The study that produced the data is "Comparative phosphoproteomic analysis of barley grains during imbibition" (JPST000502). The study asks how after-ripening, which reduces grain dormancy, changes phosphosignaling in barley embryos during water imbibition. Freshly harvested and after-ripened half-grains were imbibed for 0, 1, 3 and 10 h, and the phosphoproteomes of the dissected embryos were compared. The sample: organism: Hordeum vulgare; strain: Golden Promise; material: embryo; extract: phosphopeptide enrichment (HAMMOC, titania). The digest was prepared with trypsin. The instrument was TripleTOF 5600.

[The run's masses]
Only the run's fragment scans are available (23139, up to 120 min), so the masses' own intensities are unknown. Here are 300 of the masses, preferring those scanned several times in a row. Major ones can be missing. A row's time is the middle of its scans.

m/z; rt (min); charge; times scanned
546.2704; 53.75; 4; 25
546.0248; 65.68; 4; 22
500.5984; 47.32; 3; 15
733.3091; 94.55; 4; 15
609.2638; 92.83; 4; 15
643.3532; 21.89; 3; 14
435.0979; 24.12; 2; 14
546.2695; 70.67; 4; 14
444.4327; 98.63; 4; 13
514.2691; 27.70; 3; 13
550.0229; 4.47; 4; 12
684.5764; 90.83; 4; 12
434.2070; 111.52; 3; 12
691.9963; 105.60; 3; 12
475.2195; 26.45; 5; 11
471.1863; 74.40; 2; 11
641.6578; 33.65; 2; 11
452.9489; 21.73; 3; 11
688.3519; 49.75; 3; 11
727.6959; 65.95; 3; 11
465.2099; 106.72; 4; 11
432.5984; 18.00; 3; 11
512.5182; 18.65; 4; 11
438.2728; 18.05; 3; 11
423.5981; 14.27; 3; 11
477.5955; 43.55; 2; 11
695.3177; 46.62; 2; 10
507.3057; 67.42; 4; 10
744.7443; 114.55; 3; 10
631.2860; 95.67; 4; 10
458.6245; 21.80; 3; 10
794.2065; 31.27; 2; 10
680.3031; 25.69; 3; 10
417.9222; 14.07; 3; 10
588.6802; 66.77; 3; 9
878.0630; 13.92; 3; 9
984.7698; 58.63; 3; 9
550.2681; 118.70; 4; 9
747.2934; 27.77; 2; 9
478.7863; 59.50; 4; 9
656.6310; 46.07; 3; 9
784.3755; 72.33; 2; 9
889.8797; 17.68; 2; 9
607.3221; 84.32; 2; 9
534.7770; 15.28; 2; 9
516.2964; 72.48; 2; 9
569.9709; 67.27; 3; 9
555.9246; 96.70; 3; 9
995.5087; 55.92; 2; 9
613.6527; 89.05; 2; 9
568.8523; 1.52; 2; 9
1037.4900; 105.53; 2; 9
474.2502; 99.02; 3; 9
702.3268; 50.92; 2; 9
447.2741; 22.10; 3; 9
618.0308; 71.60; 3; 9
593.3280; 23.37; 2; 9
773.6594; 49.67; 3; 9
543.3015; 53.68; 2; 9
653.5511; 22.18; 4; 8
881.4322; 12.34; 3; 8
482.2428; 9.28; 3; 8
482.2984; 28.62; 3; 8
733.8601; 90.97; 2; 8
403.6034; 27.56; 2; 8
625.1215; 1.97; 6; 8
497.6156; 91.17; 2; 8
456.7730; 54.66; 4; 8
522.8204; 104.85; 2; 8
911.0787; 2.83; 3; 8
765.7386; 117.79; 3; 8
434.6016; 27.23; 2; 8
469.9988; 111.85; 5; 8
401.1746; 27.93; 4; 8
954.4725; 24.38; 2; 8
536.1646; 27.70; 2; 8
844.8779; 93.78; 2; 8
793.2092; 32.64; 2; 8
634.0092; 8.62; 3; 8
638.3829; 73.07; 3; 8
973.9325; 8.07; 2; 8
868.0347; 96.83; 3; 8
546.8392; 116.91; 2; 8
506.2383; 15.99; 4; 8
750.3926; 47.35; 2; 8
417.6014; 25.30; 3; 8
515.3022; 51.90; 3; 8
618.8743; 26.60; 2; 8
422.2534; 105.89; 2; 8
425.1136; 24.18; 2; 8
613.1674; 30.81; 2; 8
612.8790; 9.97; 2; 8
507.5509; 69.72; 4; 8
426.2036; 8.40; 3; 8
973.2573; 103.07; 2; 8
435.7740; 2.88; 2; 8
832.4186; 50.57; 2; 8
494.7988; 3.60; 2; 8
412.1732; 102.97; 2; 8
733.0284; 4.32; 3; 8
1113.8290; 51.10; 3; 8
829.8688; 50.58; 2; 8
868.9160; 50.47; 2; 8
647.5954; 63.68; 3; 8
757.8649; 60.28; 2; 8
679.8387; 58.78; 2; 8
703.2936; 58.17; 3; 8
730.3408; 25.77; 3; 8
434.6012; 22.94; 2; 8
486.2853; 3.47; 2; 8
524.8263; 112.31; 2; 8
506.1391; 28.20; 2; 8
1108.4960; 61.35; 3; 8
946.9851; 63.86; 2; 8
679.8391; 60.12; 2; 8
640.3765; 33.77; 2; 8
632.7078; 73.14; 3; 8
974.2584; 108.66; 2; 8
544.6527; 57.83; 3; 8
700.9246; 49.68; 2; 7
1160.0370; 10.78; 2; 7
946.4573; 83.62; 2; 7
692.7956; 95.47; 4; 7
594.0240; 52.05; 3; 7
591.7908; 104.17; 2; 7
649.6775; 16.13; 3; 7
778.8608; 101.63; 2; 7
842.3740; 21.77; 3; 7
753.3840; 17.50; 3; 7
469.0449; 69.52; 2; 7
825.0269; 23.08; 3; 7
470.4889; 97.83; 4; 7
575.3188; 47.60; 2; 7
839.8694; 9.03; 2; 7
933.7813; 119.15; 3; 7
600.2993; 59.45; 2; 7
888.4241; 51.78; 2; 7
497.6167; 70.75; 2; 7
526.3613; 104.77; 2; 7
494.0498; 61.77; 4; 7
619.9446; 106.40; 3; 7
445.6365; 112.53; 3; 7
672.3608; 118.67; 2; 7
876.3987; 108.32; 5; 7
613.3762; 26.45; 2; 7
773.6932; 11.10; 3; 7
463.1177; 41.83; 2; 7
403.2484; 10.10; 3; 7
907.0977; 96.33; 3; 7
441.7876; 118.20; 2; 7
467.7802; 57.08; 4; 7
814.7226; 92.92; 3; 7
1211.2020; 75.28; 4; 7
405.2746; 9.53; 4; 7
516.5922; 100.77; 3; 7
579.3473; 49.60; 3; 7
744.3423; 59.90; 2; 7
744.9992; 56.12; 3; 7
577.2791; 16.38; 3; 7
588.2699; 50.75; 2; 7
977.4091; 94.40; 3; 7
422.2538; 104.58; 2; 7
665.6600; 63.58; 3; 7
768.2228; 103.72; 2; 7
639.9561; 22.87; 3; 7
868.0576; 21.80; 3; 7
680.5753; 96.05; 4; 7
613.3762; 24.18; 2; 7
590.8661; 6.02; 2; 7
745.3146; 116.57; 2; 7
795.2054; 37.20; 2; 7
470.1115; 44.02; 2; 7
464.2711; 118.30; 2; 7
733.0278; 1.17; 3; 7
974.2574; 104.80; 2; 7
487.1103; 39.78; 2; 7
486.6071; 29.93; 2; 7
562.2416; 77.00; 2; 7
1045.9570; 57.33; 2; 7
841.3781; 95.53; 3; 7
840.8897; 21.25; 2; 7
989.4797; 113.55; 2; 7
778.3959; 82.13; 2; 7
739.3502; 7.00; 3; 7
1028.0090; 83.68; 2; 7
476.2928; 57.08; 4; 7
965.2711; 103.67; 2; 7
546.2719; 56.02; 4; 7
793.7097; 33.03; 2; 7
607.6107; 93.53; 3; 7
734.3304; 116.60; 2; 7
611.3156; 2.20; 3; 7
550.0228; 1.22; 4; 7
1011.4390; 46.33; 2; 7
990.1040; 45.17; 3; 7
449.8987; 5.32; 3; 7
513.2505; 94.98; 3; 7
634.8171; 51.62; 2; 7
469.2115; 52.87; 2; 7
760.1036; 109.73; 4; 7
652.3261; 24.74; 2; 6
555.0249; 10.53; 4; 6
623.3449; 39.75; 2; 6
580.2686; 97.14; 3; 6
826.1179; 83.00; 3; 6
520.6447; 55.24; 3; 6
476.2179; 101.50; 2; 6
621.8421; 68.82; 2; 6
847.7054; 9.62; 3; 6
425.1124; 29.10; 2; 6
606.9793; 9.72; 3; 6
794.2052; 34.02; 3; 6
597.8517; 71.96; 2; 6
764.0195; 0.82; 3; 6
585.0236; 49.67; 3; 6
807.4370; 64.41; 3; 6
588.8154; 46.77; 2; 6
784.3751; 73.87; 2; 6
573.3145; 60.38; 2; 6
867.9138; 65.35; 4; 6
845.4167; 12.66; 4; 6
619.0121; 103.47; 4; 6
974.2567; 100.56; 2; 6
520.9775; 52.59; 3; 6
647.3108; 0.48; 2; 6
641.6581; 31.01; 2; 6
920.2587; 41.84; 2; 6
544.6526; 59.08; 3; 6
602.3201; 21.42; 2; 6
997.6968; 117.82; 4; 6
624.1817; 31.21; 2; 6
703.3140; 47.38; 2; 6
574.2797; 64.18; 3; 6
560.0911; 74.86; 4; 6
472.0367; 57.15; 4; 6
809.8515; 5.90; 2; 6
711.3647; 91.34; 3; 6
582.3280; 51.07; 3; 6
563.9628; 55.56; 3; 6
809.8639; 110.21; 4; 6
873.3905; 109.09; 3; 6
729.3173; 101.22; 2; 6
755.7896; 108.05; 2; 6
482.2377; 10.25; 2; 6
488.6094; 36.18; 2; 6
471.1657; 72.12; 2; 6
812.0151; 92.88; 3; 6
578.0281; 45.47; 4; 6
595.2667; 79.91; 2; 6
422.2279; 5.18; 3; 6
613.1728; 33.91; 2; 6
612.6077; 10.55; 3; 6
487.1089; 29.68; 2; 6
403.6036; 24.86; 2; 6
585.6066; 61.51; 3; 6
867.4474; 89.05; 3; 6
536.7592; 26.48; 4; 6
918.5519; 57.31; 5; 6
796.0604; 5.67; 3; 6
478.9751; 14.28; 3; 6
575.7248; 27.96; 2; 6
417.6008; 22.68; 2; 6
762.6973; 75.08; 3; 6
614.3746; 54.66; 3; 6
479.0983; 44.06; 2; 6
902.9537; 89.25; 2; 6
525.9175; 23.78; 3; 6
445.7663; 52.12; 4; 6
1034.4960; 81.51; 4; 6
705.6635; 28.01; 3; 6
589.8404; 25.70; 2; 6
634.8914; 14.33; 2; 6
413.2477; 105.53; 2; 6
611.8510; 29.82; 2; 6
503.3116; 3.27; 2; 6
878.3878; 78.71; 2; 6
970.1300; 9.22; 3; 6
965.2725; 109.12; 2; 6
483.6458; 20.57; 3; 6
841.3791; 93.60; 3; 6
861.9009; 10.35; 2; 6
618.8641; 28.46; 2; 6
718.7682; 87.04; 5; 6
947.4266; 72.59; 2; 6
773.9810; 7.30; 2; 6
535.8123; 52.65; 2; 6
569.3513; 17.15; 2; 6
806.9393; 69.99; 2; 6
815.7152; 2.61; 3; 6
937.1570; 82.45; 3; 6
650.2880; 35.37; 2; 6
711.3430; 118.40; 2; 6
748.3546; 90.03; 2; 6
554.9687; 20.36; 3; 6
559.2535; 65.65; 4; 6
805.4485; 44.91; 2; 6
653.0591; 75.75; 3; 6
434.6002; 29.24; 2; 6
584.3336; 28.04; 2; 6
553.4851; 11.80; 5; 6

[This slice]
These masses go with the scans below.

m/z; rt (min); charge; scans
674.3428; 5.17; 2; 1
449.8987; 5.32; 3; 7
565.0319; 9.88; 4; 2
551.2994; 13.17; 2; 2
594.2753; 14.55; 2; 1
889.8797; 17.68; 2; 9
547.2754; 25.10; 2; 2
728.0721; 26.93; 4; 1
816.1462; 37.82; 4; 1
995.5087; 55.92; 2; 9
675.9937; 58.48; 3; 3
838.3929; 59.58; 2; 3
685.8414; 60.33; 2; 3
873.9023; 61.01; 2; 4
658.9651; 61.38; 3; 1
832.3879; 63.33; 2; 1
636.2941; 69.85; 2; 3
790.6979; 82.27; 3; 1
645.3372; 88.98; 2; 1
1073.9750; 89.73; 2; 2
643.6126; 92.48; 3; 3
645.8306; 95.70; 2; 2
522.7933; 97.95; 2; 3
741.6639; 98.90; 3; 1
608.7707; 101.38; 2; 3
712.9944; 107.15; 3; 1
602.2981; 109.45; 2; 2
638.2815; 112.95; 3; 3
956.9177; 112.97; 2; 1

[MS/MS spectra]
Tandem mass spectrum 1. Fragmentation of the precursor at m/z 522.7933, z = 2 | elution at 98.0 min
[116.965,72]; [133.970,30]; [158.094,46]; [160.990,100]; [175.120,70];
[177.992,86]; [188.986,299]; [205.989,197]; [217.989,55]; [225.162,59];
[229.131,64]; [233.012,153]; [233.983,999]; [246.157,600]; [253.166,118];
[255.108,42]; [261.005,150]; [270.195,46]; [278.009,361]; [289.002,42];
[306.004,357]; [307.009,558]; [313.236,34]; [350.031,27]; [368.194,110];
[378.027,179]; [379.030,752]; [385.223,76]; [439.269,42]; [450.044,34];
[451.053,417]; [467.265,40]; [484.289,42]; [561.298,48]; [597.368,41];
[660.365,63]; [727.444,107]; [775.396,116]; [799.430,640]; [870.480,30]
Labelled peaks: 175.120 y1 +R, 246.157 y2 +A, 561.298 y5 +LSD, 660.365 y6 +V, 775.396 y7 +D, 270.195 b2 +LR, 385.223 b3 +D, 484.289 b4 +V, 597.368 b5 +L, 799.430 b7 +SD, 870.480 b8 +A, 158.094 y1-NH3, 229.131 y2-NH3, 253.166 b2-NH3, 368.194 b3-NH3, 467.265 b4-NH3
Best candidate: LRDVLSDAR
Posterior probability: 0.99

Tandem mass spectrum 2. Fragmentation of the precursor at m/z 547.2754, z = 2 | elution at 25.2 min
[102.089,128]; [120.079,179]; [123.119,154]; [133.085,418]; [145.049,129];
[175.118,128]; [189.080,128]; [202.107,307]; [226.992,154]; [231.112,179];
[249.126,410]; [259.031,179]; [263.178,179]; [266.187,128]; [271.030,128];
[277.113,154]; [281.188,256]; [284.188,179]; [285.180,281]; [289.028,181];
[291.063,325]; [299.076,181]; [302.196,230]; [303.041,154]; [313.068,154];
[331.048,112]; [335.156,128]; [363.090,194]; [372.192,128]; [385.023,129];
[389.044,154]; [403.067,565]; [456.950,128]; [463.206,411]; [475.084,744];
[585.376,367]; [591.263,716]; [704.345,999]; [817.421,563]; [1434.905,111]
Labelled peaks: 175.118 y1 +R, 463.206 y3 +QC[Carbamidomethyl], 591.263 y4 +Q, 704.345 y5 +L, 817.421 y6 +L, 277.113 b2 +EF, 372.192 b3-H2O, 249.126 a2, 120.079 imm F
Best candidate: EFLLQQC[Carbamidomethyl]R
Posterior probability: 0.99

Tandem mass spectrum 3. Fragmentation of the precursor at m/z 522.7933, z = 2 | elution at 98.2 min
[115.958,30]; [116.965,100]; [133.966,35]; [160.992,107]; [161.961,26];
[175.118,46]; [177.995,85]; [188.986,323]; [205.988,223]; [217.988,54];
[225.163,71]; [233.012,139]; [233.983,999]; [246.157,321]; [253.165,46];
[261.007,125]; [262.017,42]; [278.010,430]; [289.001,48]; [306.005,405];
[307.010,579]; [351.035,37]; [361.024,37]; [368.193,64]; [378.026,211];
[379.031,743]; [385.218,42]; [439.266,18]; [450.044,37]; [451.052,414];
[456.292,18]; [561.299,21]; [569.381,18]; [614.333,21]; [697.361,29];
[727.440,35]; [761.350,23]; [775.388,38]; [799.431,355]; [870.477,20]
The same precursor as scan 1 and at about the same time. Recurring here: scan 1's b3, b7, b8, y1, y2, y5 and y7.
Labelled peaks: 175.118 y1 +R, 246.157 y2 +A, 561.299 y5 +LSD, 775.388 y7 +DV, 385.218 b3 +LRD, 799.431 b7, 870.477 b8 +A, 253.165 b2-NH3, 368.193 b3-NH3
Best candidate: LRDVLSDAR
Posterior probability: 0.90

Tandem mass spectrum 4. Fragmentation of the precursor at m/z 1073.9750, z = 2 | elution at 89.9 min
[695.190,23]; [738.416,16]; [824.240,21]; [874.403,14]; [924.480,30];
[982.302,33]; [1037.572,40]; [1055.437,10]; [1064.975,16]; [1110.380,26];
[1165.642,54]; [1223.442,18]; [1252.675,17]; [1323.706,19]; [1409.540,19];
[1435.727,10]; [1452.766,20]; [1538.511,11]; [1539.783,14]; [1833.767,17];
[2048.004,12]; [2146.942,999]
Labelled peaks: 695.190 y6, 824.240 y7 +E, 982.302 y9 +SA, 1110.380 y10 +Q, 1223.442 y11 +L, 1409.540 y12 +W, 1833.767 y16, 738.416 b7, 924.480 b8 +W, 1037.572 b9 +L, 1165.642 b10 +Q, 1252.675 b11 +S, 1323.706 b12 +A, 1452.766 b13 +E, 1539.783 b14 +S, 1435.727 b13-NH3, 1064.975 prec-H2O²⁺, 2146.942 prec
Best candidate: NAKPVVEWLQSAESDDDDE
Posterior probability: 0.99

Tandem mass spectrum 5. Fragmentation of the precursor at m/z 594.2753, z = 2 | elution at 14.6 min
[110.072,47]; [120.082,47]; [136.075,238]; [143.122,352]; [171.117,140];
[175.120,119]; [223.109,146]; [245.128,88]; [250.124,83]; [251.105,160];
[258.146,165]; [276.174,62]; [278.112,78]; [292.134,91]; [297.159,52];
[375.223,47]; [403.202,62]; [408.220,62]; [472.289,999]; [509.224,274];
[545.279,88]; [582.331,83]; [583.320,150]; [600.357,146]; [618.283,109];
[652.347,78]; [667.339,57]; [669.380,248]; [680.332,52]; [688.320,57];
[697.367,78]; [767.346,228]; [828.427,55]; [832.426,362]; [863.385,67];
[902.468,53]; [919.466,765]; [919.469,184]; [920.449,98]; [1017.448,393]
Labelled peaks: 175.120 y1 +R, 472.289 y4 +PLS, 600.357 y5 +Q, 767.346 y6 +S[Phospho], 1017.448 y8 +SY, 509.224 y8²⁺, 258.146 b3 +GIS, 245.128 y2-NH3, 582.331 y5-H2O, 583.320 y5-NH3, 669.380 y6-H3PO4, 832.426 y7-H3PO4, 919.466 y8-H3PO4, 403.202 b4-H2O, 618.283 b6-H3PO4, 828.427 b8-H3PO4, 545.279 prec-H3PO4²⁺, 223.109 int SY-CO, 251.105 int SY, 136.075 imm Y
Best candidate: GISYS[Phospho]QPLSR
Posterior probability: 0.99

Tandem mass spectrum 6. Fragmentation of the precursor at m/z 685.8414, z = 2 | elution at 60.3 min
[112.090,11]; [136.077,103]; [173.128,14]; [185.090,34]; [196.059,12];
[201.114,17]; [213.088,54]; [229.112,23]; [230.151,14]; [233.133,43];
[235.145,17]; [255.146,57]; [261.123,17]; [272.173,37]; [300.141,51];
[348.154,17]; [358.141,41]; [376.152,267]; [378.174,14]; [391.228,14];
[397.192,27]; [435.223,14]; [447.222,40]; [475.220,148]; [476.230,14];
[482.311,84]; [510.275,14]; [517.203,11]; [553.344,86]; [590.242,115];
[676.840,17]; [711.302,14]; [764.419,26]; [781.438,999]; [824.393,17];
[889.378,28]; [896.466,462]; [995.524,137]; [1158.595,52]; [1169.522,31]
Labelled peaks: 272.173 y2 +PR, 482.311 y4 +PL, 553.344 y5 +A, 781.438 y7 +PM, 391.228 y7²⁺, 896.466 y8 +D, 995.524 y9 +V, 1158.595 y10 +Y, 213.088 b2 +DP, 376.152 b3 +Y, 475.220 b4 +V, 590.242 b5 +D, 889.378 b8 +PMA, 255.146 y2-NH3, 764.419 y7-NH3, 358.141 b3-H2O, 185.090 a2, 348.154 a3, 447.222 a4, 676.840 prec-H2O²⁺, 261.123 int PY, 397.192 int PMAP, 510.275 int PMAPL, 136.077 imm Y
Best candidate: DPYVDPMAPLPR
Posterior probability: 0.99

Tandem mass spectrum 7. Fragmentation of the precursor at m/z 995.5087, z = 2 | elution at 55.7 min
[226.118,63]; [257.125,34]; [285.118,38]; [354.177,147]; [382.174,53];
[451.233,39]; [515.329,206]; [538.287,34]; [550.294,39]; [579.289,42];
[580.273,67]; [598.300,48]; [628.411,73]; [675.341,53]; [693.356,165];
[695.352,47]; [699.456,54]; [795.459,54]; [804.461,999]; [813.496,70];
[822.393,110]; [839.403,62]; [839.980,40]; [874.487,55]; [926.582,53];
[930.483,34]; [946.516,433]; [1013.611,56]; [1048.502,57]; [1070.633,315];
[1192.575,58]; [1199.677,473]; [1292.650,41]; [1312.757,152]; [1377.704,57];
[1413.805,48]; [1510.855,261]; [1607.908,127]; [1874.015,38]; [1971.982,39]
Labelled peaks: 515.329 y5, 628.411 y6 +I, 699.456 y7 +A, 813.496 y8 +N, 926.582 y9 +L, 1013.611 y10 +S, 1070.633 y11 +G, 1199.677 y12 +E, 1312.757 y13 +I, 1413.805 y14 +T, 1510.855 y15 +P, 1607.908 y16 +P, 804.461 y16²⁺, 839.980 y17²⁺ +A, 795.459 y16-H2O²⁺, 874.487 y18-H3PO4²⁺, 285.118 b4-H3PO4, 382.174 b5-H3PO4, 580.273 b7-H3PO4, 693.356 b8-H3PO4, 822.393 b9-H3PO4, 1377.704 b15-H3PO4, 946.516 prec-H3PO4²⁺, 538.287 int PPTIE
Best candidate: SGS[Phospho]APPTIEGSLNAIGGLLR
Posterior probability: 0.50
Lower-ranked matches: S[Phospho]GSAPPTIEGSLNAIGGLLR - 0.50
The site of the modification is ambiguous.

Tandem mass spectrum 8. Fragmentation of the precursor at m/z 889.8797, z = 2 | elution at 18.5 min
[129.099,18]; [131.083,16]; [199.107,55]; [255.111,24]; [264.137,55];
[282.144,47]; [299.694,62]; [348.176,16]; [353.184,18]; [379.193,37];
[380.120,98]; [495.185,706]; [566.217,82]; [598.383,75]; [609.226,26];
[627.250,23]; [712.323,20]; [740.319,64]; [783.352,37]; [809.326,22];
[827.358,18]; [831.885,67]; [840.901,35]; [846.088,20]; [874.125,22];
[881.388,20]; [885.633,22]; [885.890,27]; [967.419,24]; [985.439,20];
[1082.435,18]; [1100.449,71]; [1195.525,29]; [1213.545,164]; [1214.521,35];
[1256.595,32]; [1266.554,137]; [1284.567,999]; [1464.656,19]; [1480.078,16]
Labelled peaks: 495.185 y4, 566.217 y5 +A, 740.319 b7, 827.358 b8 +S, 985.439 b10 +GT, 1100.449 b11 +D, 1213.545 b12 +L, 1284.567 b13 +A, 199.107 y2-H3PO4, 380.120 y3-H2O, 609.226 b6-H2O, 967.419 b10-H2O, 1082.435 b11-H2O, 1195.525 b12-H2O, 1266.554 b13-H2O, 1464.656 b15-H2O, 783.352 b16-H3PO4²⁺, 712.323 a7, 840.901 prec-H3PO4²⁺
Best candidate: EDASSHISGTDLAPTT[Phospho]P
Posterior probability: 0.95

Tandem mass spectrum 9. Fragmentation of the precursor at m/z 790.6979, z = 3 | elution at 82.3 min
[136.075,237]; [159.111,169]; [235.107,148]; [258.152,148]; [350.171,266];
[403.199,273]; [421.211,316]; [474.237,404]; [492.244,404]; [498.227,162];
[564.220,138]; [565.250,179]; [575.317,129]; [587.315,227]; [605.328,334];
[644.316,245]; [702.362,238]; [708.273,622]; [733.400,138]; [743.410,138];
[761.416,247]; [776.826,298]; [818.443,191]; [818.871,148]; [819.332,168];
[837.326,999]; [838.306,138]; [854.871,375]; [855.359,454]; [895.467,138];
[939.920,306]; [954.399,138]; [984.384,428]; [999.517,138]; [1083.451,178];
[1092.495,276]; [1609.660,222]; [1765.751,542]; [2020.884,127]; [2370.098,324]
Labelled peaks: -
Best candidate: unidentified

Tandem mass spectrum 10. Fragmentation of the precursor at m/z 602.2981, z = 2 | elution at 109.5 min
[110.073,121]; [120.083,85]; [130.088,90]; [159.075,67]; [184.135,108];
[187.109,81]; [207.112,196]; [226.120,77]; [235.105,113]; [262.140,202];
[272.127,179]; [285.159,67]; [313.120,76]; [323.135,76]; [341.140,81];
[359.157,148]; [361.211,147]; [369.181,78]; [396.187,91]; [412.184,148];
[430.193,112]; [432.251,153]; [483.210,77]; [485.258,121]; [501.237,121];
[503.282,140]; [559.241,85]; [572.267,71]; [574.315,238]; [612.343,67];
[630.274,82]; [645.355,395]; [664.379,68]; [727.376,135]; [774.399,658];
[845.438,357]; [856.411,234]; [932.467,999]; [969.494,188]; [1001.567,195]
Labelled peaks: 262.140 y2 +DK, 361.211 y3 +V, 432.251 y4 +A, 503.282 y5 +A, 574.315 y6 +A, 645.355 y7 +A, 774.399 y8 +E, 845.438 y9 +A, 932.467 y10 +S, 272.127 b3 +GDV, 359.157 b4 +S, 430.193 b5 +A, 559.241 b6 +E, 630.274 b7 +A, 130.088 y1-NH3, 412.184 b5-H2O, 159.075 int SA, 187.109 int VS
Best candidate: GDVSAEAAAAVDK
Posterior probability: 0.99

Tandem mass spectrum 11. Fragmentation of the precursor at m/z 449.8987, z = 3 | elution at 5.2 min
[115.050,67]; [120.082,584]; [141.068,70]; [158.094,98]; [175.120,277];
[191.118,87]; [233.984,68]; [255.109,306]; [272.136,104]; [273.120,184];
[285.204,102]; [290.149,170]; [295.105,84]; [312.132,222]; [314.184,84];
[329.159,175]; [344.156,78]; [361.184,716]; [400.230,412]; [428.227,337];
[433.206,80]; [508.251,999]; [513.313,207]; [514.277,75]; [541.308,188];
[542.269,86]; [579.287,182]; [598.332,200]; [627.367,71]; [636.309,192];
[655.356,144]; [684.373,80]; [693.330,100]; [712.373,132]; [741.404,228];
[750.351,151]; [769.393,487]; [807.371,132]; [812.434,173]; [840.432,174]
Labelled peaks: 175.120 y1 +R, 290.149 y2 +D, 361.184 y3 +A, 508.251 y4 +F, 579.287 y5 +A, 636.309 y6 +G, 693.330 y7 +G, 750.351 y8 +G, 807.371 y9 +G, 272.136 b2 +DR, 329.159 b3 +G, 428.227 b4 +V, 541.308 b5 +L, 598.332 b6 +G, 655.356 b7 +G, 712.373 b8 +G, 769.393 b9 +G, 840.432 b10 +A, 158.094 y1-NH3, 273.120 y2-NH3, 344.156 y3-NH3, 255.109 b2-NH3, 312.132 b3-NH3, 400.230 a4, 513.313 a5, 741.404 a9, 812.434 a10, 115.050 int GG, 120.082 imm F
Best candidate: DRGVLGGGGAFADR
Posterior probability: 0.99

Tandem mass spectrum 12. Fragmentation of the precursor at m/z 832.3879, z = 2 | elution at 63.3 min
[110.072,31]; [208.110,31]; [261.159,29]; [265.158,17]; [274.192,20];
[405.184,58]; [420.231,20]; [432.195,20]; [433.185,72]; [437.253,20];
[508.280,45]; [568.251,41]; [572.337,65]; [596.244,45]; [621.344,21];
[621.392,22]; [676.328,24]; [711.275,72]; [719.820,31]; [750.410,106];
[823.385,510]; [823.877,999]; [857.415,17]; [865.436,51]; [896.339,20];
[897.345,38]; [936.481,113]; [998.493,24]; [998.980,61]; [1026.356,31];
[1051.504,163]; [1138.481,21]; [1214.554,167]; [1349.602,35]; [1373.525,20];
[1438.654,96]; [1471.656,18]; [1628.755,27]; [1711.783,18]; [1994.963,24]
Labelled peaks: 274.192 y2 +VR, 437.253 y3 +Y, 508.280 y4 +A, 750.410 y6 +EI, 865.436 y7 +D, 936.481 y8 +A, 1051.504 y9 +D, 1214.554 y10 +Y, 676.328 y11²⁺ +H, 1438.654 y12 +S, 719.820 y12²⁺, 420.231 y3-NH3, 208.110 b2-H2O, 432.195 b4-H2O, 433.185 b4-NH3, 596.244 b5-NH3, 711.275 b6-NH3, 896.339 b8-H2O, 897.345 b8-NH3, 1138.481 b10-H2O, 1471.656 b13-H2O, 823.385 prec-H2O²⁺, 823.877 prec-NH3²⁺, 110.072 imm H
Best candidate: QPSHYDADEIAYVR
Posterior probability: 0.99

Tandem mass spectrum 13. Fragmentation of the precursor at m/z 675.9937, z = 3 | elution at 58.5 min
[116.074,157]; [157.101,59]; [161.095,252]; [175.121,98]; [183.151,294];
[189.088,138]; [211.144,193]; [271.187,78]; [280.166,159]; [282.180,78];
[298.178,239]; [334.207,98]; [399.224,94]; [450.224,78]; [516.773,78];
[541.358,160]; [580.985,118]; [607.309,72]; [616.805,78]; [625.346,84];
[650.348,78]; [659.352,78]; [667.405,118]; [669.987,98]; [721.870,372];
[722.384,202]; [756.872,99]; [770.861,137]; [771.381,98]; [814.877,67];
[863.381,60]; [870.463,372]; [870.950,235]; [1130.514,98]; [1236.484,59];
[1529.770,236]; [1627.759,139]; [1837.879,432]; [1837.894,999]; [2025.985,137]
Labelled peaks: 175.121 y1 +R, 541.358 y4 +PLR, 271.187 y4²⁺, 1130.514 y9, 770.861 y13²⁺, 1627.759 y14 +S, 1837.879 y16 +PL, 189.088 b2 +ST, 399.224 b4 +PL, 667.405 y6-H3PO4, 334.207 y6-H3PO4²⁺, 863.381 y7-NH3, 516.773 y9-H3PO4²⁺, 616.805 y11-H3PO4²⁺, 721.870 y13-H3PO4²⁺, 1529.770 y14-H3PO4, 870.463 y16-H3PO4²⁺, 161.095 a2, 669.987 prec-H2O³⁺, 183.151 int PL-CO, 211.144 int PL, 280.166 int PLS-H2O, 282.180 int PLA, 298.178 int PLS
Best candidate: STPLSPLAESYDGS[Phospho]PLRR
Posterior probability: 0.90

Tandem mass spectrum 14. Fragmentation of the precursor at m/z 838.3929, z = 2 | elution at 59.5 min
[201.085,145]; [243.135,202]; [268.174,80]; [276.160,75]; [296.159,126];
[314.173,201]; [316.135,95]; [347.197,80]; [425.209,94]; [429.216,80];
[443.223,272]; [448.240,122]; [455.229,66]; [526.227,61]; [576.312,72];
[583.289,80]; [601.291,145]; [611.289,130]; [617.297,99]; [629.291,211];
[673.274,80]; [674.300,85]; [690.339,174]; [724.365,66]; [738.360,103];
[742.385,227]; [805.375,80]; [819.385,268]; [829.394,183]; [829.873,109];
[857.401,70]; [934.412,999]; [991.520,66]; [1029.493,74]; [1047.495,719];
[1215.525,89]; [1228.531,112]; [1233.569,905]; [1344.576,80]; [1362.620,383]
Labelled peaks: 276.160 y2 +EK, 347.197 y3 +A, 448.240 y4 +T, 690.339 y6 +NQ, 819.385 y7 +E, 934.412 y8 +D, 1047.495 y9 +L, 1233.569 y10 +W, 617.297 y10²⁺, 1362.620 y11 +E, 738.360 y12²⁺ +L, 201.085 b2 +EA, 314.173 b3 +L, 629.291 b5 +EW, 742.385 b6 +L, 857.401 b7 +D, 1228.531 b10 +ENQ, 1029.493 y9-H2O, 296.159 b3-H2O, 425.209 b4-H2O, 611.289 b5-H2O, 724.365 b6-H2O, 829.394 prec-H2O²⁺, 829.873 prec-NH3²⁺, 243.135 int LE, 429.216 int LEW
Best candidate: EALEWLDENQTAEK
Posterior probability: 0.99

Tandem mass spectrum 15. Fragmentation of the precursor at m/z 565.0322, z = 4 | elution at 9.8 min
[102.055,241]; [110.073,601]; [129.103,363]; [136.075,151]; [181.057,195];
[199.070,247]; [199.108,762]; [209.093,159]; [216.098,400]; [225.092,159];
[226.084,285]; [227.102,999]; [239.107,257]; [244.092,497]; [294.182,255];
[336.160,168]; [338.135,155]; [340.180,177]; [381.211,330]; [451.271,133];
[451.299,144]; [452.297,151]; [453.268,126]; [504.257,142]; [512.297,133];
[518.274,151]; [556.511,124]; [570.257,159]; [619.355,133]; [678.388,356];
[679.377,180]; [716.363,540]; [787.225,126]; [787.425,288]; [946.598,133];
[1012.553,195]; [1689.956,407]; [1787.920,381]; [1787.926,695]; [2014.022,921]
Labelled peaks: 294.182 y2 +FK, 381.211 y3 +S, 518.274 y4 +H, 716.363 y6 +PT, 787.425 y7 +A, 1012.553 y9 +PK, 1787.920 y15, 2014.022 y17 +PE, 504.257 y17⁴⁺, 244.092 b2 +NE, 129.103 y1-H2O, 619.355 y11-H3PO4²⁺, 1689.956 y15-H3PO4, 226.084 b2-H2O, 216.098 a2, 199.108 int PT, 209.093 int EP-H2O, 227.102 int EP, 453.268 int PEII, 102.055 imm E, 110.073 imm H
Best candidate: NEPEPEIIRS[Phospho]PKAPTHSFK
Posterior probability: 0.99

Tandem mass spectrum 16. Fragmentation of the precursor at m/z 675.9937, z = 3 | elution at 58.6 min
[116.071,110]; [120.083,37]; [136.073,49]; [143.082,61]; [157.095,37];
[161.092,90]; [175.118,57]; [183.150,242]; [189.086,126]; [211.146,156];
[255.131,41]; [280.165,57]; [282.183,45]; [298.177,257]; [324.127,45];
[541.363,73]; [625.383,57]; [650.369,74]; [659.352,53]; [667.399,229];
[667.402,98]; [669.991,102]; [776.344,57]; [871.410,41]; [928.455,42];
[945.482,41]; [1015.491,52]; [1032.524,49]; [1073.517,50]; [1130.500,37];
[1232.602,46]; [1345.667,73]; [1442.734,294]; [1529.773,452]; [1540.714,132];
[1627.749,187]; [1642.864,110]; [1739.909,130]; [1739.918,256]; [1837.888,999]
Same precursor as scan 13 and at about the same time. The peaks in common include that scan's b2, y1, y4, y9, y14 and y16.
Labelled peaks: 175.118 y1 +R, 541.363 y4 +PLR, 1130.500 y9, 1540.714 y13, 1627.749 y14 +S, 1837.888 y16 +PL, 189.086 b2 +ST, 667.399 y6-H3PO4, 945.482 y8-H3PO4, 1032.524 y9-H3PO4, 1232.602 y11-H3PO4, 1442.734 y13-H3PO4, 1529.773 y14-H3PO4, 1642.864 y15-H3PO4, 1739.909 y16-H3PO4, 161.092 a2, 669.991 prec-H2O³⁺, 183.150 int PL-CO, 211.146 int PL, 280.165 int PLS-H2O, 282.183 int PLA, 298.177 int PLS
Best candidate: STPLSPLAESYDGS[Phospho]PLRR
Posterior probability: 0.98

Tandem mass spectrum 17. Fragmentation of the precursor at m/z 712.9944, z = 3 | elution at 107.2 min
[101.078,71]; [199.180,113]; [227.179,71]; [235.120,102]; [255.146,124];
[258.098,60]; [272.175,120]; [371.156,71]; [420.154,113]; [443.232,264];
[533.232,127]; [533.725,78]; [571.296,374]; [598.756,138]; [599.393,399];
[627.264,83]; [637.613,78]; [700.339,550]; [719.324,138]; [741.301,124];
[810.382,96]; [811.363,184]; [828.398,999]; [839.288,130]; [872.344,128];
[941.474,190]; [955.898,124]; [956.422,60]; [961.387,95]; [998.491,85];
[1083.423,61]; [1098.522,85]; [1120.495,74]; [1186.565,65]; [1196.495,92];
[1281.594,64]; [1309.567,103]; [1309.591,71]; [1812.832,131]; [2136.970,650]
Labelled peaks: 272.175 y2 +PR, 443.232 y4 +GN, 571.296 y5 +Q, 700.339 y6 +E, 828.398 y7 +Q, 941.474 y8 +I, 1186.565 y10 +NM, 955.898 y16²⁺, 227.179 b2 +IL, 533.232 b9²⁺, 1196.495 b10 +M, 598.756 b10²⁺, 1309.567 b11 +I, 719.324 b12²⁺ +Q, 255.146 y2-NH3, 810.382 y7-H2O, 811.363 y7-NH3, 1812.832 y16-H3PO4, 1098.522 b10-H3PO4, 199.180 a2, 2136.970 prec, 235.120 int PH
Best candidate: ILPHAHS[Phospho]DNMIQEQGNPR
Posterior probability: 0.99

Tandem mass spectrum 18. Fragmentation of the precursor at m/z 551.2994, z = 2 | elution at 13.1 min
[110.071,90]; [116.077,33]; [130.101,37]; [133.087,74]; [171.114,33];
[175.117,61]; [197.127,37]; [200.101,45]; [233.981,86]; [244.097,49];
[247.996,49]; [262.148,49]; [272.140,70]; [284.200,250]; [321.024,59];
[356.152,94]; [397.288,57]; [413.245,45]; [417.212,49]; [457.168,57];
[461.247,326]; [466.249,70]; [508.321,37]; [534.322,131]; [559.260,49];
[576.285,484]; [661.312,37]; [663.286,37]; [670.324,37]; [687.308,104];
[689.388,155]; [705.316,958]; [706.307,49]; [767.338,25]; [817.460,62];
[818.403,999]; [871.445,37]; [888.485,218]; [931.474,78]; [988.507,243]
Labelled peaks: 175.117 y1 +R, 461.247 y4 +ATN, 576.285 y5 +D, 705.316 y6 +E, 818.403 y7 +I, 931.474 y8 +I, 466.249 y8²⁺, 988.507 y9 +G, 171.114 b2 +LG, 284.200 b3 +I, 397.288 b4 +I, 272.140 y2-NH3, 687.308 y6-H2O, 508.321 b5-H2O
Best candidate: LGIIEDATNR
Posterior probability: 0.99

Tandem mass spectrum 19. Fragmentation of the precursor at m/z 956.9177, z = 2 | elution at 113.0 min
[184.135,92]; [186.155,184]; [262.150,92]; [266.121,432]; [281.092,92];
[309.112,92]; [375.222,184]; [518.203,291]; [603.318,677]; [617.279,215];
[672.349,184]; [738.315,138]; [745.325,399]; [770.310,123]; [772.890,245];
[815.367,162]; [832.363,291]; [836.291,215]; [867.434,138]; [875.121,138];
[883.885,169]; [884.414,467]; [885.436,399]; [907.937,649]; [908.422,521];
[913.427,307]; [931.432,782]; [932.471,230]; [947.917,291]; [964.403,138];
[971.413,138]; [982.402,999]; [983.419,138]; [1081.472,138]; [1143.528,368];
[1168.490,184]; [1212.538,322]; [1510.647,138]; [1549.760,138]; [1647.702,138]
Labelled peaks: 375.222 y3 +LDK, 603.318 y5 +PM, 770.310 y6 +S[Phospho], 982.402 y8 +PD, 1081.472 y9 +V, 1168.490 y10 +S, 1510.647 y13 +DVQ, 1647.702 y14 +H, 266.121 b2 +HQ, 518.203 b4 +HD, 617.279 b5 +V, 745.325 b6 +Q, 832.363 b7 +S, 931.432 b8 +V, 1143.528 b10 +PD, 672.349 y6-H3PO4, 884.414 y8-H3PO4, 964.403 y8-H2O, 1549.760 y14-H3PO4, 815.367 y14-H2O²⁺, 913.427 b8-H2O, 1212.538 b11-H3PO4, 907.937 prec-H3PO4²⁺, 947.917 prec-H2O²⁺
Best candidate: HQHDVQSVPDS[Phospho]PMLDK
Posterior probability: 0.99

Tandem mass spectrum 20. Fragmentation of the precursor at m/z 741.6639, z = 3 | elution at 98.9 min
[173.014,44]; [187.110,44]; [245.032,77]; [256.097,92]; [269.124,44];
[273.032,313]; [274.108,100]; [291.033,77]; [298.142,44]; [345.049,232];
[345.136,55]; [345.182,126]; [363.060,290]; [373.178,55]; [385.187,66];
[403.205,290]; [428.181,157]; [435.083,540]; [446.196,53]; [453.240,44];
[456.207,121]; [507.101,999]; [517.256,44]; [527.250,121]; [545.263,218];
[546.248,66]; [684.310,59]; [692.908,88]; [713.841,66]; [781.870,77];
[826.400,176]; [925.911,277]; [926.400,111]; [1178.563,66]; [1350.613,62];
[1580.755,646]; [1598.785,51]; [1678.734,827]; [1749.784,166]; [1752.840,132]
Labelled peaks: 403.205 y5, 1678.734 y19, 1749.784 y20 +A, 925.911 y21²⁺ +T, 274.108 b3 +ASD, 373.178 b4 +V, 545.263 b6 +TA, 684.310 y8-H3PO4, 713.841 y17-H3PO4²⁺, 1580.755 y19-H3PO4, 826.400 y20-H3PO4²⁺, 1752.840 y21-H3PO4, 256.097 b3-H2O, 456.207 b5-H2O, 527.250 b6-H2O, 345.182 a4
Best candidate: ASDVTAPGGGALSGGSRPS[Phospho]DGGGGR
Posterior probability: 0.55
Lower-ranked matches: ASDVTAPGGGALSGGS[Phospho]RPSDGGGGR - 0.20; ASDVTAPGGGALS[Phospho]GGSRPSDGGGGR - 0.15
The site of the modification is ambiguous.

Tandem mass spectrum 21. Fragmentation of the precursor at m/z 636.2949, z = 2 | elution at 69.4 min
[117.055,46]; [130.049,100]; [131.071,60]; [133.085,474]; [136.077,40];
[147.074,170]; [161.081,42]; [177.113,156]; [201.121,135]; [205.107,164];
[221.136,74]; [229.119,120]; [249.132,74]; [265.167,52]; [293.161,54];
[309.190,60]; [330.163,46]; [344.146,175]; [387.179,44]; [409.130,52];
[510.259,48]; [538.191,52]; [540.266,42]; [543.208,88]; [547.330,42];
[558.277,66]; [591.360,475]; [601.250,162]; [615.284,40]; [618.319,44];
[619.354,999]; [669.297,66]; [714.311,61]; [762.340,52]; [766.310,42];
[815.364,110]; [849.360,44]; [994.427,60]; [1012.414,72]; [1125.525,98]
Labelled peaks: 147.074 y1 +Q, 510.259 y4 +SYI, 714.311 y6 +GM[Oxidation], 815.364 y7 +T, 229.119 b2 +DL, 344.146 b3 +D, 558.277 b5 +IT, 762.340 b7 +GM[Oxidation], 849.360 b8 +S, 1012.414 b9 +Y, 1125.525 b10 +I, 130.049 y1-NH3, 540.266 b5-H2O, 994.427 b9-H2O, 201.121 a2, 136.077 imm Y
Best candidate: DLDITGM[Oxidation]SYIQ
Posterior probability: 0.99

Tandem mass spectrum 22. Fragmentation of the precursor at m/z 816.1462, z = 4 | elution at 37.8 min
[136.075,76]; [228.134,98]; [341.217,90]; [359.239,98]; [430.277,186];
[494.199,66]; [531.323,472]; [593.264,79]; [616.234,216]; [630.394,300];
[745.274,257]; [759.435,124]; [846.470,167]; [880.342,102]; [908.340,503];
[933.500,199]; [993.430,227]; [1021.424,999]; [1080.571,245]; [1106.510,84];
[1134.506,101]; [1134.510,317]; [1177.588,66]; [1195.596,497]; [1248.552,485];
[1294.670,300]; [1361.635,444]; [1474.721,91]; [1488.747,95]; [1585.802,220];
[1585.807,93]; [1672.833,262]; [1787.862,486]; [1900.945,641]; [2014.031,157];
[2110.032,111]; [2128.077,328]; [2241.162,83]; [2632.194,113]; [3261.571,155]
Labelled peaks: 359.239 y3 +ALR, 430.277 y4 +A, 531.323 y5 +T, 630.394 y6 +V, 759.435 y7 +E, 846.470 y8 +S, 933.500 y9 +S, 1080.571 y10 +F, 1195.596 y11 +D, 1294.670 y12 +V, 1488.747 y14 +GH, 1585.802 y15 +P, 1672.833 y16 +S, 1787.862 y17 +D, 1900.945 y18 +I, 2014.031 y19 +L, 2128.077 y20 +N, 2241.162 y21 +I, 616.234 b6, 745.274 b7 +E, 908.340 b8 +Y, 1021.424 b9 +L, 1134.506 b10 +I, 1248.552 b11 +N, 1361.635 b12 +L, 1474.721 b13 +I, 2632.194 b24, 1177.588 y11-H2O, 880.342 a8, 993.430 a9, 1106.510 a10, 3261.571 prec, 228.134 int IN, 341.217 int LIN, 136.075 imm Y
Best candidate: GDRDGDEYLINLIDSPGHVDFSSEVTAALR
Posterior probability: 0.99

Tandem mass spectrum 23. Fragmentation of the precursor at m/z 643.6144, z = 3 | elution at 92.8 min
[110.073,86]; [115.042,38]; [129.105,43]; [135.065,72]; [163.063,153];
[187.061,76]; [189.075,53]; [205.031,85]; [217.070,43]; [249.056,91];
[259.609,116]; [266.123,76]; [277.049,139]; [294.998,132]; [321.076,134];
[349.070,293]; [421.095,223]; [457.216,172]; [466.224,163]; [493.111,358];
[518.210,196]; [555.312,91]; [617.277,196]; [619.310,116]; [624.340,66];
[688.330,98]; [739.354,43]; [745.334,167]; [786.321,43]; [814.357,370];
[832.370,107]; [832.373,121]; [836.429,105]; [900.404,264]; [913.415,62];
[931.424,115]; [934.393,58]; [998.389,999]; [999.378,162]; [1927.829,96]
Relative to scan 19, this peptide measures about 16.00 Da heavier. Shared peaks include that scan's b2, b4, b5, b6 and b7. Moved by the same mass: that scan's y5 to 619.310, y8 to 998.389.
Labelled peaks: 619.310 y5, 998.389 y8 +PDS[Phospho], 266.123 b2 +HQ, 518.210 b4 +HD, 259.609 b4²⁺, 617.277 b5 +V, 745.334 b6 +Q, 832.370 b7 +S, 466.224 b8²⁺ +V, 555.312 y5-CH4SO, 688.330 y6-H3PO4, 900.404 y8-H3PO4, 934.393 y8-CH4SO, 814.357 b7-H2O, 913.415 b8-H2O, 457.216 b8-H2O²⁺, 110.073 imm H
Best candidate: HQHDVQSVPDS[Phospho]PM[Oxidation]LDK
Posterior probability: 0.99

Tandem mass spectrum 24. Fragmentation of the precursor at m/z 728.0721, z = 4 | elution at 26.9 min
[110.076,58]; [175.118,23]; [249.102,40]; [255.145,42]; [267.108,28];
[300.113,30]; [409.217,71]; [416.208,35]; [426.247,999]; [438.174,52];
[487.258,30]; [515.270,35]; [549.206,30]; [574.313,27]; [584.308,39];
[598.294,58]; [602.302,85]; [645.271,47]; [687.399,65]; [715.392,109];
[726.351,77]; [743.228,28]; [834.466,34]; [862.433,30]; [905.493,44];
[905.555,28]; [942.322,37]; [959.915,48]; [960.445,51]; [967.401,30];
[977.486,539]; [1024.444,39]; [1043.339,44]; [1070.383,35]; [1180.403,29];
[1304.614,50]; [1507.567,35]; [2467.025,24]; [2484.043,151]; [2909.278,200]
Labelled peaks: 175.118 y1 +R, 426.247 y4 +PGP, 598.294 y6 +GD, 726.351 y7 +Q, 416.208 b3 +RC[Carbamidomethyl]V, 515.270 b4 +V, 602.302 b5 +S, 715.392 b6 +I, 977.486 b8 +FD, 1304.614 b11 +PTE, 959.915 b16²⁺, 2484.043 b21, 255.145 y2-NH3, 409.217 y4-NH3, 300.113 b2-NH3, 584.308 b5-H2O, 960.445 b8-NH3, 2467.025 b21-NH3, 574.313 a5, 687.399 a6, 2909.278 prec, 267.108 int EH, 438.174 int HQGD
Best candidate: RC[Carbamidomethyl]VVSIFDPTEHSC[Carbamidomethyl]DDQHQGDPGPR
Posterior probability: 0.90

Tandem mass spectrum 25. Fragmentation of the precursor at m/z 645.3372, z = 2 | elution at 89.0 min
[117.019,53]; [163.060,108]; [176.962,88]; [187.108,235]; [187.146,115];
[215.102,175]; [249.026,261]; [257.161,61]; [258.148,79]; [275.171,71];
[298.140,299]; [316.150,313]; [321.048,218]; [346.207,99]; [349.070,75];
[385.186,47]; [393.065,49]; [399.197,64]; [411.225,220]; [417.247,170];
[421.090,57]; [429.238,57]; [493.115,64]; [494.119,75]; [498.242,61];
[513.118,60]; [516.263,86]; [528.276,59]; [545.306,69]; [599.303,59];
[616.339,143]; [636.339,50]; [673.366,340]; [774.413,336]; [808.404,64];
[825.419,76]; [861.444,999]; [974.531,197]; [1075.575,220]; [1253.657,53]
Labelled peaks: 275.171 y2 +QK, 346.207 y3 +A, 417.247 y4 +A, 545.306 y5 +Q, 616.339 y6 +A, 673.366 y7 +G, 774.413 y8 +T, 861.444 y9 +S, 974.531 y10 +L, 1075.575 y11 +T, 215.102 b2 +DV, 316.150 b3 +T, 429.238 b4 +L, 516.263 b5 +S, 257.161 y2-H2O, 258.148 y2-NH3, 528.276 y5-NH3, 298.140 b3-H2O, 411.225 b4-H2O, 599.303 b6-H2O, 187.108 a2, 636.339 prec-H2O²⁺, 399.197 int QAAQ
Best candidate: DVTLSTGAQAAQK
Posterior probability: 0.99

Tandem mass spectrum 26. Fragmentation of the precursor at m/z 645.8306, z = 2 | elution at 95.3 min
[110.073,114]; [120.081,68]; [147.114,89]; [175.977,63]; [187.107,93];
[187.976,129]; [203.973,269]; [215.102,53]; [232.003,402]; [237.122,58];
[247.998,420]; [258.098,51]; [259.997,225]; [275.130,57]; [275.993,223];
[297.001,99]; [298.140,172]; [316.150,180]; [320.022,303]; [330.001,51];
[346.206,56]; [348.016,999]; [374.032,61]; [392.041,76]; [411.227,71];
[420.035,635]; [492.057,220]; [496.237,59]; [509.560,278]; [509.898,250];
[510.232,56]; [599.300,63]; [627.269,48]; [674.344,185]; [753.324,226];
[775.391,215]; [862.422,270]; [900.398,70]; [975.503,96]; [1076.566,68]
Compared with scan 25, this peptide measures about 0.99 Da heavier. Recurring here: scan 25's b2, b3 and y3. Moved by the same mass: scan 25's y8 to 775.391, y9 to 862.422, y10 to 975.503, y11 to 1076.566.
Labelled peaks: 147.114 y1 +K, 346.206 y3 +AQ, 775.391 y8, 862.422 y9 +S, 975.503 y10 +L, 1076.566 y11 +T, 215.102 b2 +DV, 316.150 b3 +T, 674.344 b7, 298.140 b3-H2O, 411.227 b4-H2O, 599.300 b6-H2O, 187.107 a2
Best candidate: DVTLSTGAQ[Deamidated]AAQK
Posterior probability: 0.90
Lower-ranked matches: DVTLSTGAQAAQ[Deamidated]K - 0.05
The site of the modification is ambiguous.

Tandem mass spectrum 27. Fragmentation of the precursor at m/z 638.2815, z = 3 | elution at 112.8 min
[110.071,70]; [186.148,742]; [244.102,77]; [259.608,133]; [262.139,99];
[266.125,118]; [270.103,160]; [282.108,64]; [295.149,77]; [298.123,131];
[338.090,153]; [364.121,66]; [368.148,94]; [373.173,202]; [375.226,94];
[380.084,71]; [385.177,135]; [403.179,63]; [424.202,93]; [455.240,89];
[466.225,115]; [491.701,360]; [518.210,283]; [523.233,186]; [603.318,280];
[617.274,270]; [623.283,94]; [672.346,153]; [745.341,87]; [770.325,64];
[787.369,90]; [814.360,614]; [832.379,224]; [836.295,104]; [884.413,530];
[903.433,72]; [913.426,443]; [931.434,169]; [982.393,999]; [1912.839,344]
Same neutral mass as scan 19, at another charge and at about the same time. Shared peaks include scan 19's b5, b6, b7, b8, y3, y5, y6 and y8.
Labelled peaks: 262.139 y2 +DK, 375.226 y3 +L, 603.318 y5 +PM, 770.325 y6 +S[Phospho], 982.393 y8 +PD, 491.701 y8²⁺, 266.125 b2 +HQ, 403.179 b3 +H, 518.210 b4 +D, 259.608 b4²⁺, 617.274 b5 +V, 745.341 b6 +Q, 373.173 b6²⁺, 832.379 b7 +S, 931.434 b8 +V, 466.225 b8²⁺, 672.346 y6-H3PO4, 787.369 y7-H3PO4, 884.413 y8-H3PO4, 385.177 b3-H2O, 814.360 b7-H2O, 913.426 b8-H2O, 380.084 int PDS[Phospho], 110.071 imm H
Best candidate: HQHDVQSVPDS[Phospho]PMLDK
Posterior probability: 0.99

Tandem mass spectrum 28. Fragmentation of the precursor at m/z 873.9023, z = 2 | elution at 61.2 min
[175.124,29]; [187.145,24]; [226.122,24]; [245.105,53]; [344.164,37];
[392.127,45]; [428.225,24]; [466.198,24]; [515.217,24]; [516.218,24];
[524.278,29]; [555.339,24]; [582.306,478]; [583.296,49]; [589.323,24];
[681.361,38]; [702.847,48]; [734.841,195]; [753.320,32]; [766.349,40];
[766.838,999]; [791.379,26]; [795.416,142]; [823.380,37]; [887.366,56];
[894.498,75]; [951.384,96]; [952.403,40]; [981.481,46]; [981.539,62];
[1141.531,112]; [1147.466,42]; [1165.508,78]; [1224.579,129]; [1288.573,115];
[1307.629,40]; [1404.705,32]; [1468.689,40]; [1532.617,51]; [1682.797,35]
Labelled peaks: 582.306 y4, 681.361 y5 +V, 795.416 y6 +N, 894.498 y7 +V, 1141.531 y9 +C[Carbamidomethyl]S, 1288.573 y10 +M[Oxidation], 766.838 y12²⁺ +PM[Oxidation], 823.380 y13²⁺ +L, 952.403 b8, 1165.508 b10 +NV, 1224.579 y10-CH4SO, 734.841 y12-CH4SO²⁺, 791.379 y13-CH4SO²⁺, 187.145 a2
Best candidate: TLPM[Oxidation]M[Oxidation]C[Carbamidomethyl]SVNVPFYR
Posterior probability: 0.99

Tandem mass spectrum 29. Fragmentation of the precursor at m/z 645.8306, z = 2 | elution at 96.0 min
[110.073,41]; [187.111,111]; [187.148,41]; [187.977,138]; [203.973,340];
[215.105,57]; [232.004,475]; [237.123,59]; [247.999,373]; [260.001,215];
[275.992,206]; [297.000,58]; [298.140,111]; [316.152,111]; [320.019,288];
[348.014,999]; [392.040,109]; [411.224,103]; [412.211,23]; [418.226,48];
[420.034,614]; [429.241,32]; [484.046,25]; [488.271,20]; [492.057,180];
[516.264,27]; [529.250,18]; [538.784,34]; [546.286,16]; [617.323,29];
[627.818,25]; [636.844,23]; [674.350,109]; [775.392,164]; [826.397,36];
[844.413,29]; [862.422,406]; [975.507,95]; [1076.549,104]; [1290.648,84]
The same precursor as scan 26. A modification may sit on another residue here, which would move the fragments between the two sites. Recurring here: that scan's b2, b3, y8, y9, y10 and y11.
Labelled peaks: 418.226 y4, 546.286 y5 +Q, 674.350 y7 +GA, 775.392 y8 +T, 862.422 y9 +S, 975.507 y10 +L, 1076.549 y11 +T, 538.784 y11²⁺, 215.105 b2 +DV, 316.152 b3 +T, 429.241 b4 +L, 516.264 b5 +S, 617.323 b6 +T, 844.413 y9-H2O, 298.140 b3-H2O, 411.224 b4-H2O, 187.111 a2, 488.271 a5, 1290.648 prec
Best candidate: DVTLSTGAQAAQ[Deamidated]K
Posterior probability: 0.95

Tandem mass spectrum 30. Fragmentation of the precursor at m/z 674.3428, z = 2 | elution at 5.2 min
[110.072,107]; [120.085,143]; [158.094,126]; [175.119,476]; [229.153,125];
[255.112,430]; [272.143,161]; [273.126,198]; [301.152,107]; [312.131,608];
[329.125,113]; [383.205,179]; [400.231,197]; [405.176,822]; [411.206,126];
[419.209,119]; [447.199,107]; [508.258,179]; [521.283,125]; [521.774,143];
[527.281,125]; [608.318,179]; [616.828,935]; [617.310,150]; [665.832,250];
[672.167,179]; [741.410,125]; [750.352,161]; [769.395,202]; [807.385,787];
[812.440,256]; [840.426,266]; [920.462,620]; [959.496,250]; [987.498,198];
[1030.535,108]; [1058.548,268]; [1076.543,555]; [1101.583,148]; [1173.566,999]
Same neutral mass as scan 11, in a different charge state and at about the same time. The peaks in common include scan 11's b9, b10, y1, y4, y8 and y9.
Labelled peaks: 175.119 y1 +R, 508.258 y4 +FAD, 750.352 y8, 807.385 y9 +G, 920.462 y10 +L, 1076.543 y12 +GV, 616.828 y13²⁺ +R, 769.395 b9, 840.426 b10 +A, 987.498 b11 +F, 1058.548 b12 +A, 1173.566 b13 +D, 158.094 y1-NH3, 608.318 y13-NH3²⁺, 255.112 b2-NH3, 312.131 b3-NH3, 411.206 b4-NH3, 812.440 a10, 665.832 prec-NH3²⁺, 405.176 int AFAD
Best candidate: DRGVLGGGGAFADR
Posterior probability: 0.99

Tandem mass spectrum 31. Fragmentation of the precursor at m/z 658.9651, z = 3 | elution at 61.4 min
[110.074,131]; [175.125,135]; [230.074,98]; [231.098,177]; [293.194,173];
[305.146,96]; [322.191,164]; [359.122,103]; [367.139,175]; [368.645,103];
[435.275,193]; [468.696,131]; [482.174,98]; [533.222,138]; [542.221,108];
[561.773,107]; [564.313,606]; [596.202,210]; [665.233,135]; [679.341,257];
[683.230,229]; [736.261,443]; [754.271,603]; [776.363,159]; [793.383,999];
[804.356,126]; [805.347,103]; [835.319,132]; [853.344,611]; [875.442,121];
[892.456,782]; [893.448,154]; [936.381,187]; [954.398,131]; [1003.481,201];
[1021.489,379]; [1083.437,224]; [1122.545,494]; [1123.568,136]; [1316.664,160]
Labelled peaks: 322.191 y2 +FR, 435.275 y3 +L, 564.313 y4 +E, 679.341 y5 +D, 793.383 y6 +N, 892.456 y7 +V, 1021.489 y8 +E, 1122.545 y9 +T, 561.773 y9²⁺, 230.074 b3 +DGG, 367.139 b4 +H, 596.202 b6 +DN, 683.230 b7 +S, 754.271 b8 +A, 853.344 b9 +V, 954.398 b10 +T, 1083.437 b11 +E, 542.221 b11²⁺, 776.363 y6-NH3, 875.442 y7-NH3, 1003.481 y8-H2O, 665.233 b7-H2O, 736.261 b8-H2O, 835.319 b9-H2O, 936.381 b10-H2O, 468.696 b10-H2O²⁺, 533.222 b11-H2O²⁺, 231.098 int TE, 359.122 int NDE
Best candidate: DGGHDNSAVTEVNDELFR
Posterior probability: 0.99

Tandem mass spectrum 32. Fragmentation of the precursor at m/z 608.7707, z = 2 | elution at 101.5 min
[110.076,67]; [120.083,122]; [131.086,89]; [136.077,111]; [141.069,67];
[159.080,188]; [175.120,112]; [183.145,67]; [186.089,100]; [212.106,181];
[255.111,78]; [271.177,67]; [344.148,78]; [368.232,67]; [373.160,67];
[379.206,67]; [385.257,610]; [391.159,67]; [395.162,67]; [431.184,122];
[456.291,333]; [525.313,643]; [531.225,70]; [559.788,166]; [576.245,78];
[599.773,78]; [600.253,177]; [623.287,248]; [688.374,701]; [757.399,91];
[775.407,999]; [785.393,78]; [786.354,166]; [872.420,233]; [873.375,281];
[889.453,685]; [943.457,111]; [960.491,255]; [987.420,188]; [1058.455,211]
Labelled peaks: 175.120 y1 +R, 385.257 y3 +PI, 456.291 y4 +A, 623.287 y5 +S[Phospho], 786.354 y6 +Y, 873.375 y7 +S, 987.420 y8 +N, 1058.455 y9 +A, 344.148 b4, 431.184 b5 +S, 271.177 y2-NH3, 368.232 y3-NH3, 525.313 y5-H3PO4, 688.374 y6-H3PO4, 775.407 y7-H3PO4, 889.453 y8-H3PO4, 960.491 y9-H3PO4, 212.106 b3-H2O, 576.245 b6-H2O, 559.788 prec-H3PO4²⁺, 599.773 prec-H2O²⁺, 600.253 prec-NH3²⁺, 136.077 imm Y
Best candidate: ASANSYS[Phospho]APIR
Posterior probability: 0.99

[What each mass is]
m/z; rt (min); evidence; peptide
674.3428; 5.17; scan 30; DRGVLGGGGAFADR
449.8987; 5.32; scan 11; DRGVLGGGGAFADR
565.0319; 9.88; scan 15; NEPEPEIIRS[Phospho]PKAPTHSFK
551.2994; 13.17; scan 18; LGIIEDATNR
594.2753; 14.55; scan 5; GISYS[Phospho]QPLSR
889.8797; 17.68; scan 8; EDASSHISGTDLAPTT[Phospho]P
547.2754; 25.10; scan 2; EFLLQQC[Carbamidomethyl]R
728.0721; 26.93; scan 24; RC[Carbamidomethyl]VVSIFDPTEHSC[Carbamidomethyl]DDQHQGDPGPR
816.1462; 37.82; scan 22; GDRDGDEYLINLIDSPGHVDFSSEVTAALR
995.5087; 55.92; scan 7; SGS[Phospho]APPTIEGSLNAIGGLLR (site uncertain)
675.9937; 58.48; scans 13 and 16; STPLSPLAESYDGS[Phospho]PLRR
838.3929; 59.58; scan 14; EALEWLDENQTAEK
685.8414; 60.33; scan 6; DPYVDPMAPLPR
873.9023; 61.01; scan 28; TLPM[Oxidation]M[Oxidation]C[Carbamidomethyl]SVNVPFYR
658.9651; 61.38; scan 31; DGGHDNSAVTEVNDELFR
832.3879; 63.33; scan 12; QPSHYDADEIAYVR
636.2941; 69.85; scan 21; DLDITGM[Oxidation]SYIQ
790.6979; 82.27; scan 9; not assigned
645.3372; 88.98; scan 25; DVTLSTGAQAAQK
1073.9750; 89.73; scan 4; NAKPVVEWLQSAESDDDDE
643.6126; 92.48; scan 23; HQHDVQSVPDS[Phospho]PM[Oxidation]LDK
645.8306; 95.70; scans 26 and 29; DVTLSTGAQAAQ[Deamidated]K
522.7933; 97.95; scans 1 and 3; LRDVLSDAR
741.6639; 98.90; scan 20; ASDVTAPGGGALSGGSRPS[Phospho]DGGGGR (site uncertain)
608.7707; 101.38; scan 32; ASANSYS[Phospho]APIR
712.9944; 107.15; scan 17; ILPHAHS[Phospho]DNMIQEQGNPR
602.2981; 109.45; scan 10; GDVSAEAAAAVDK
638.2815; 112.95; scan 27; HQHDVQSVPDS[Phospho]PMLDK
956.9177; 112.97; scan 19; HQHDVQSVPDS[Phospho]PMLDK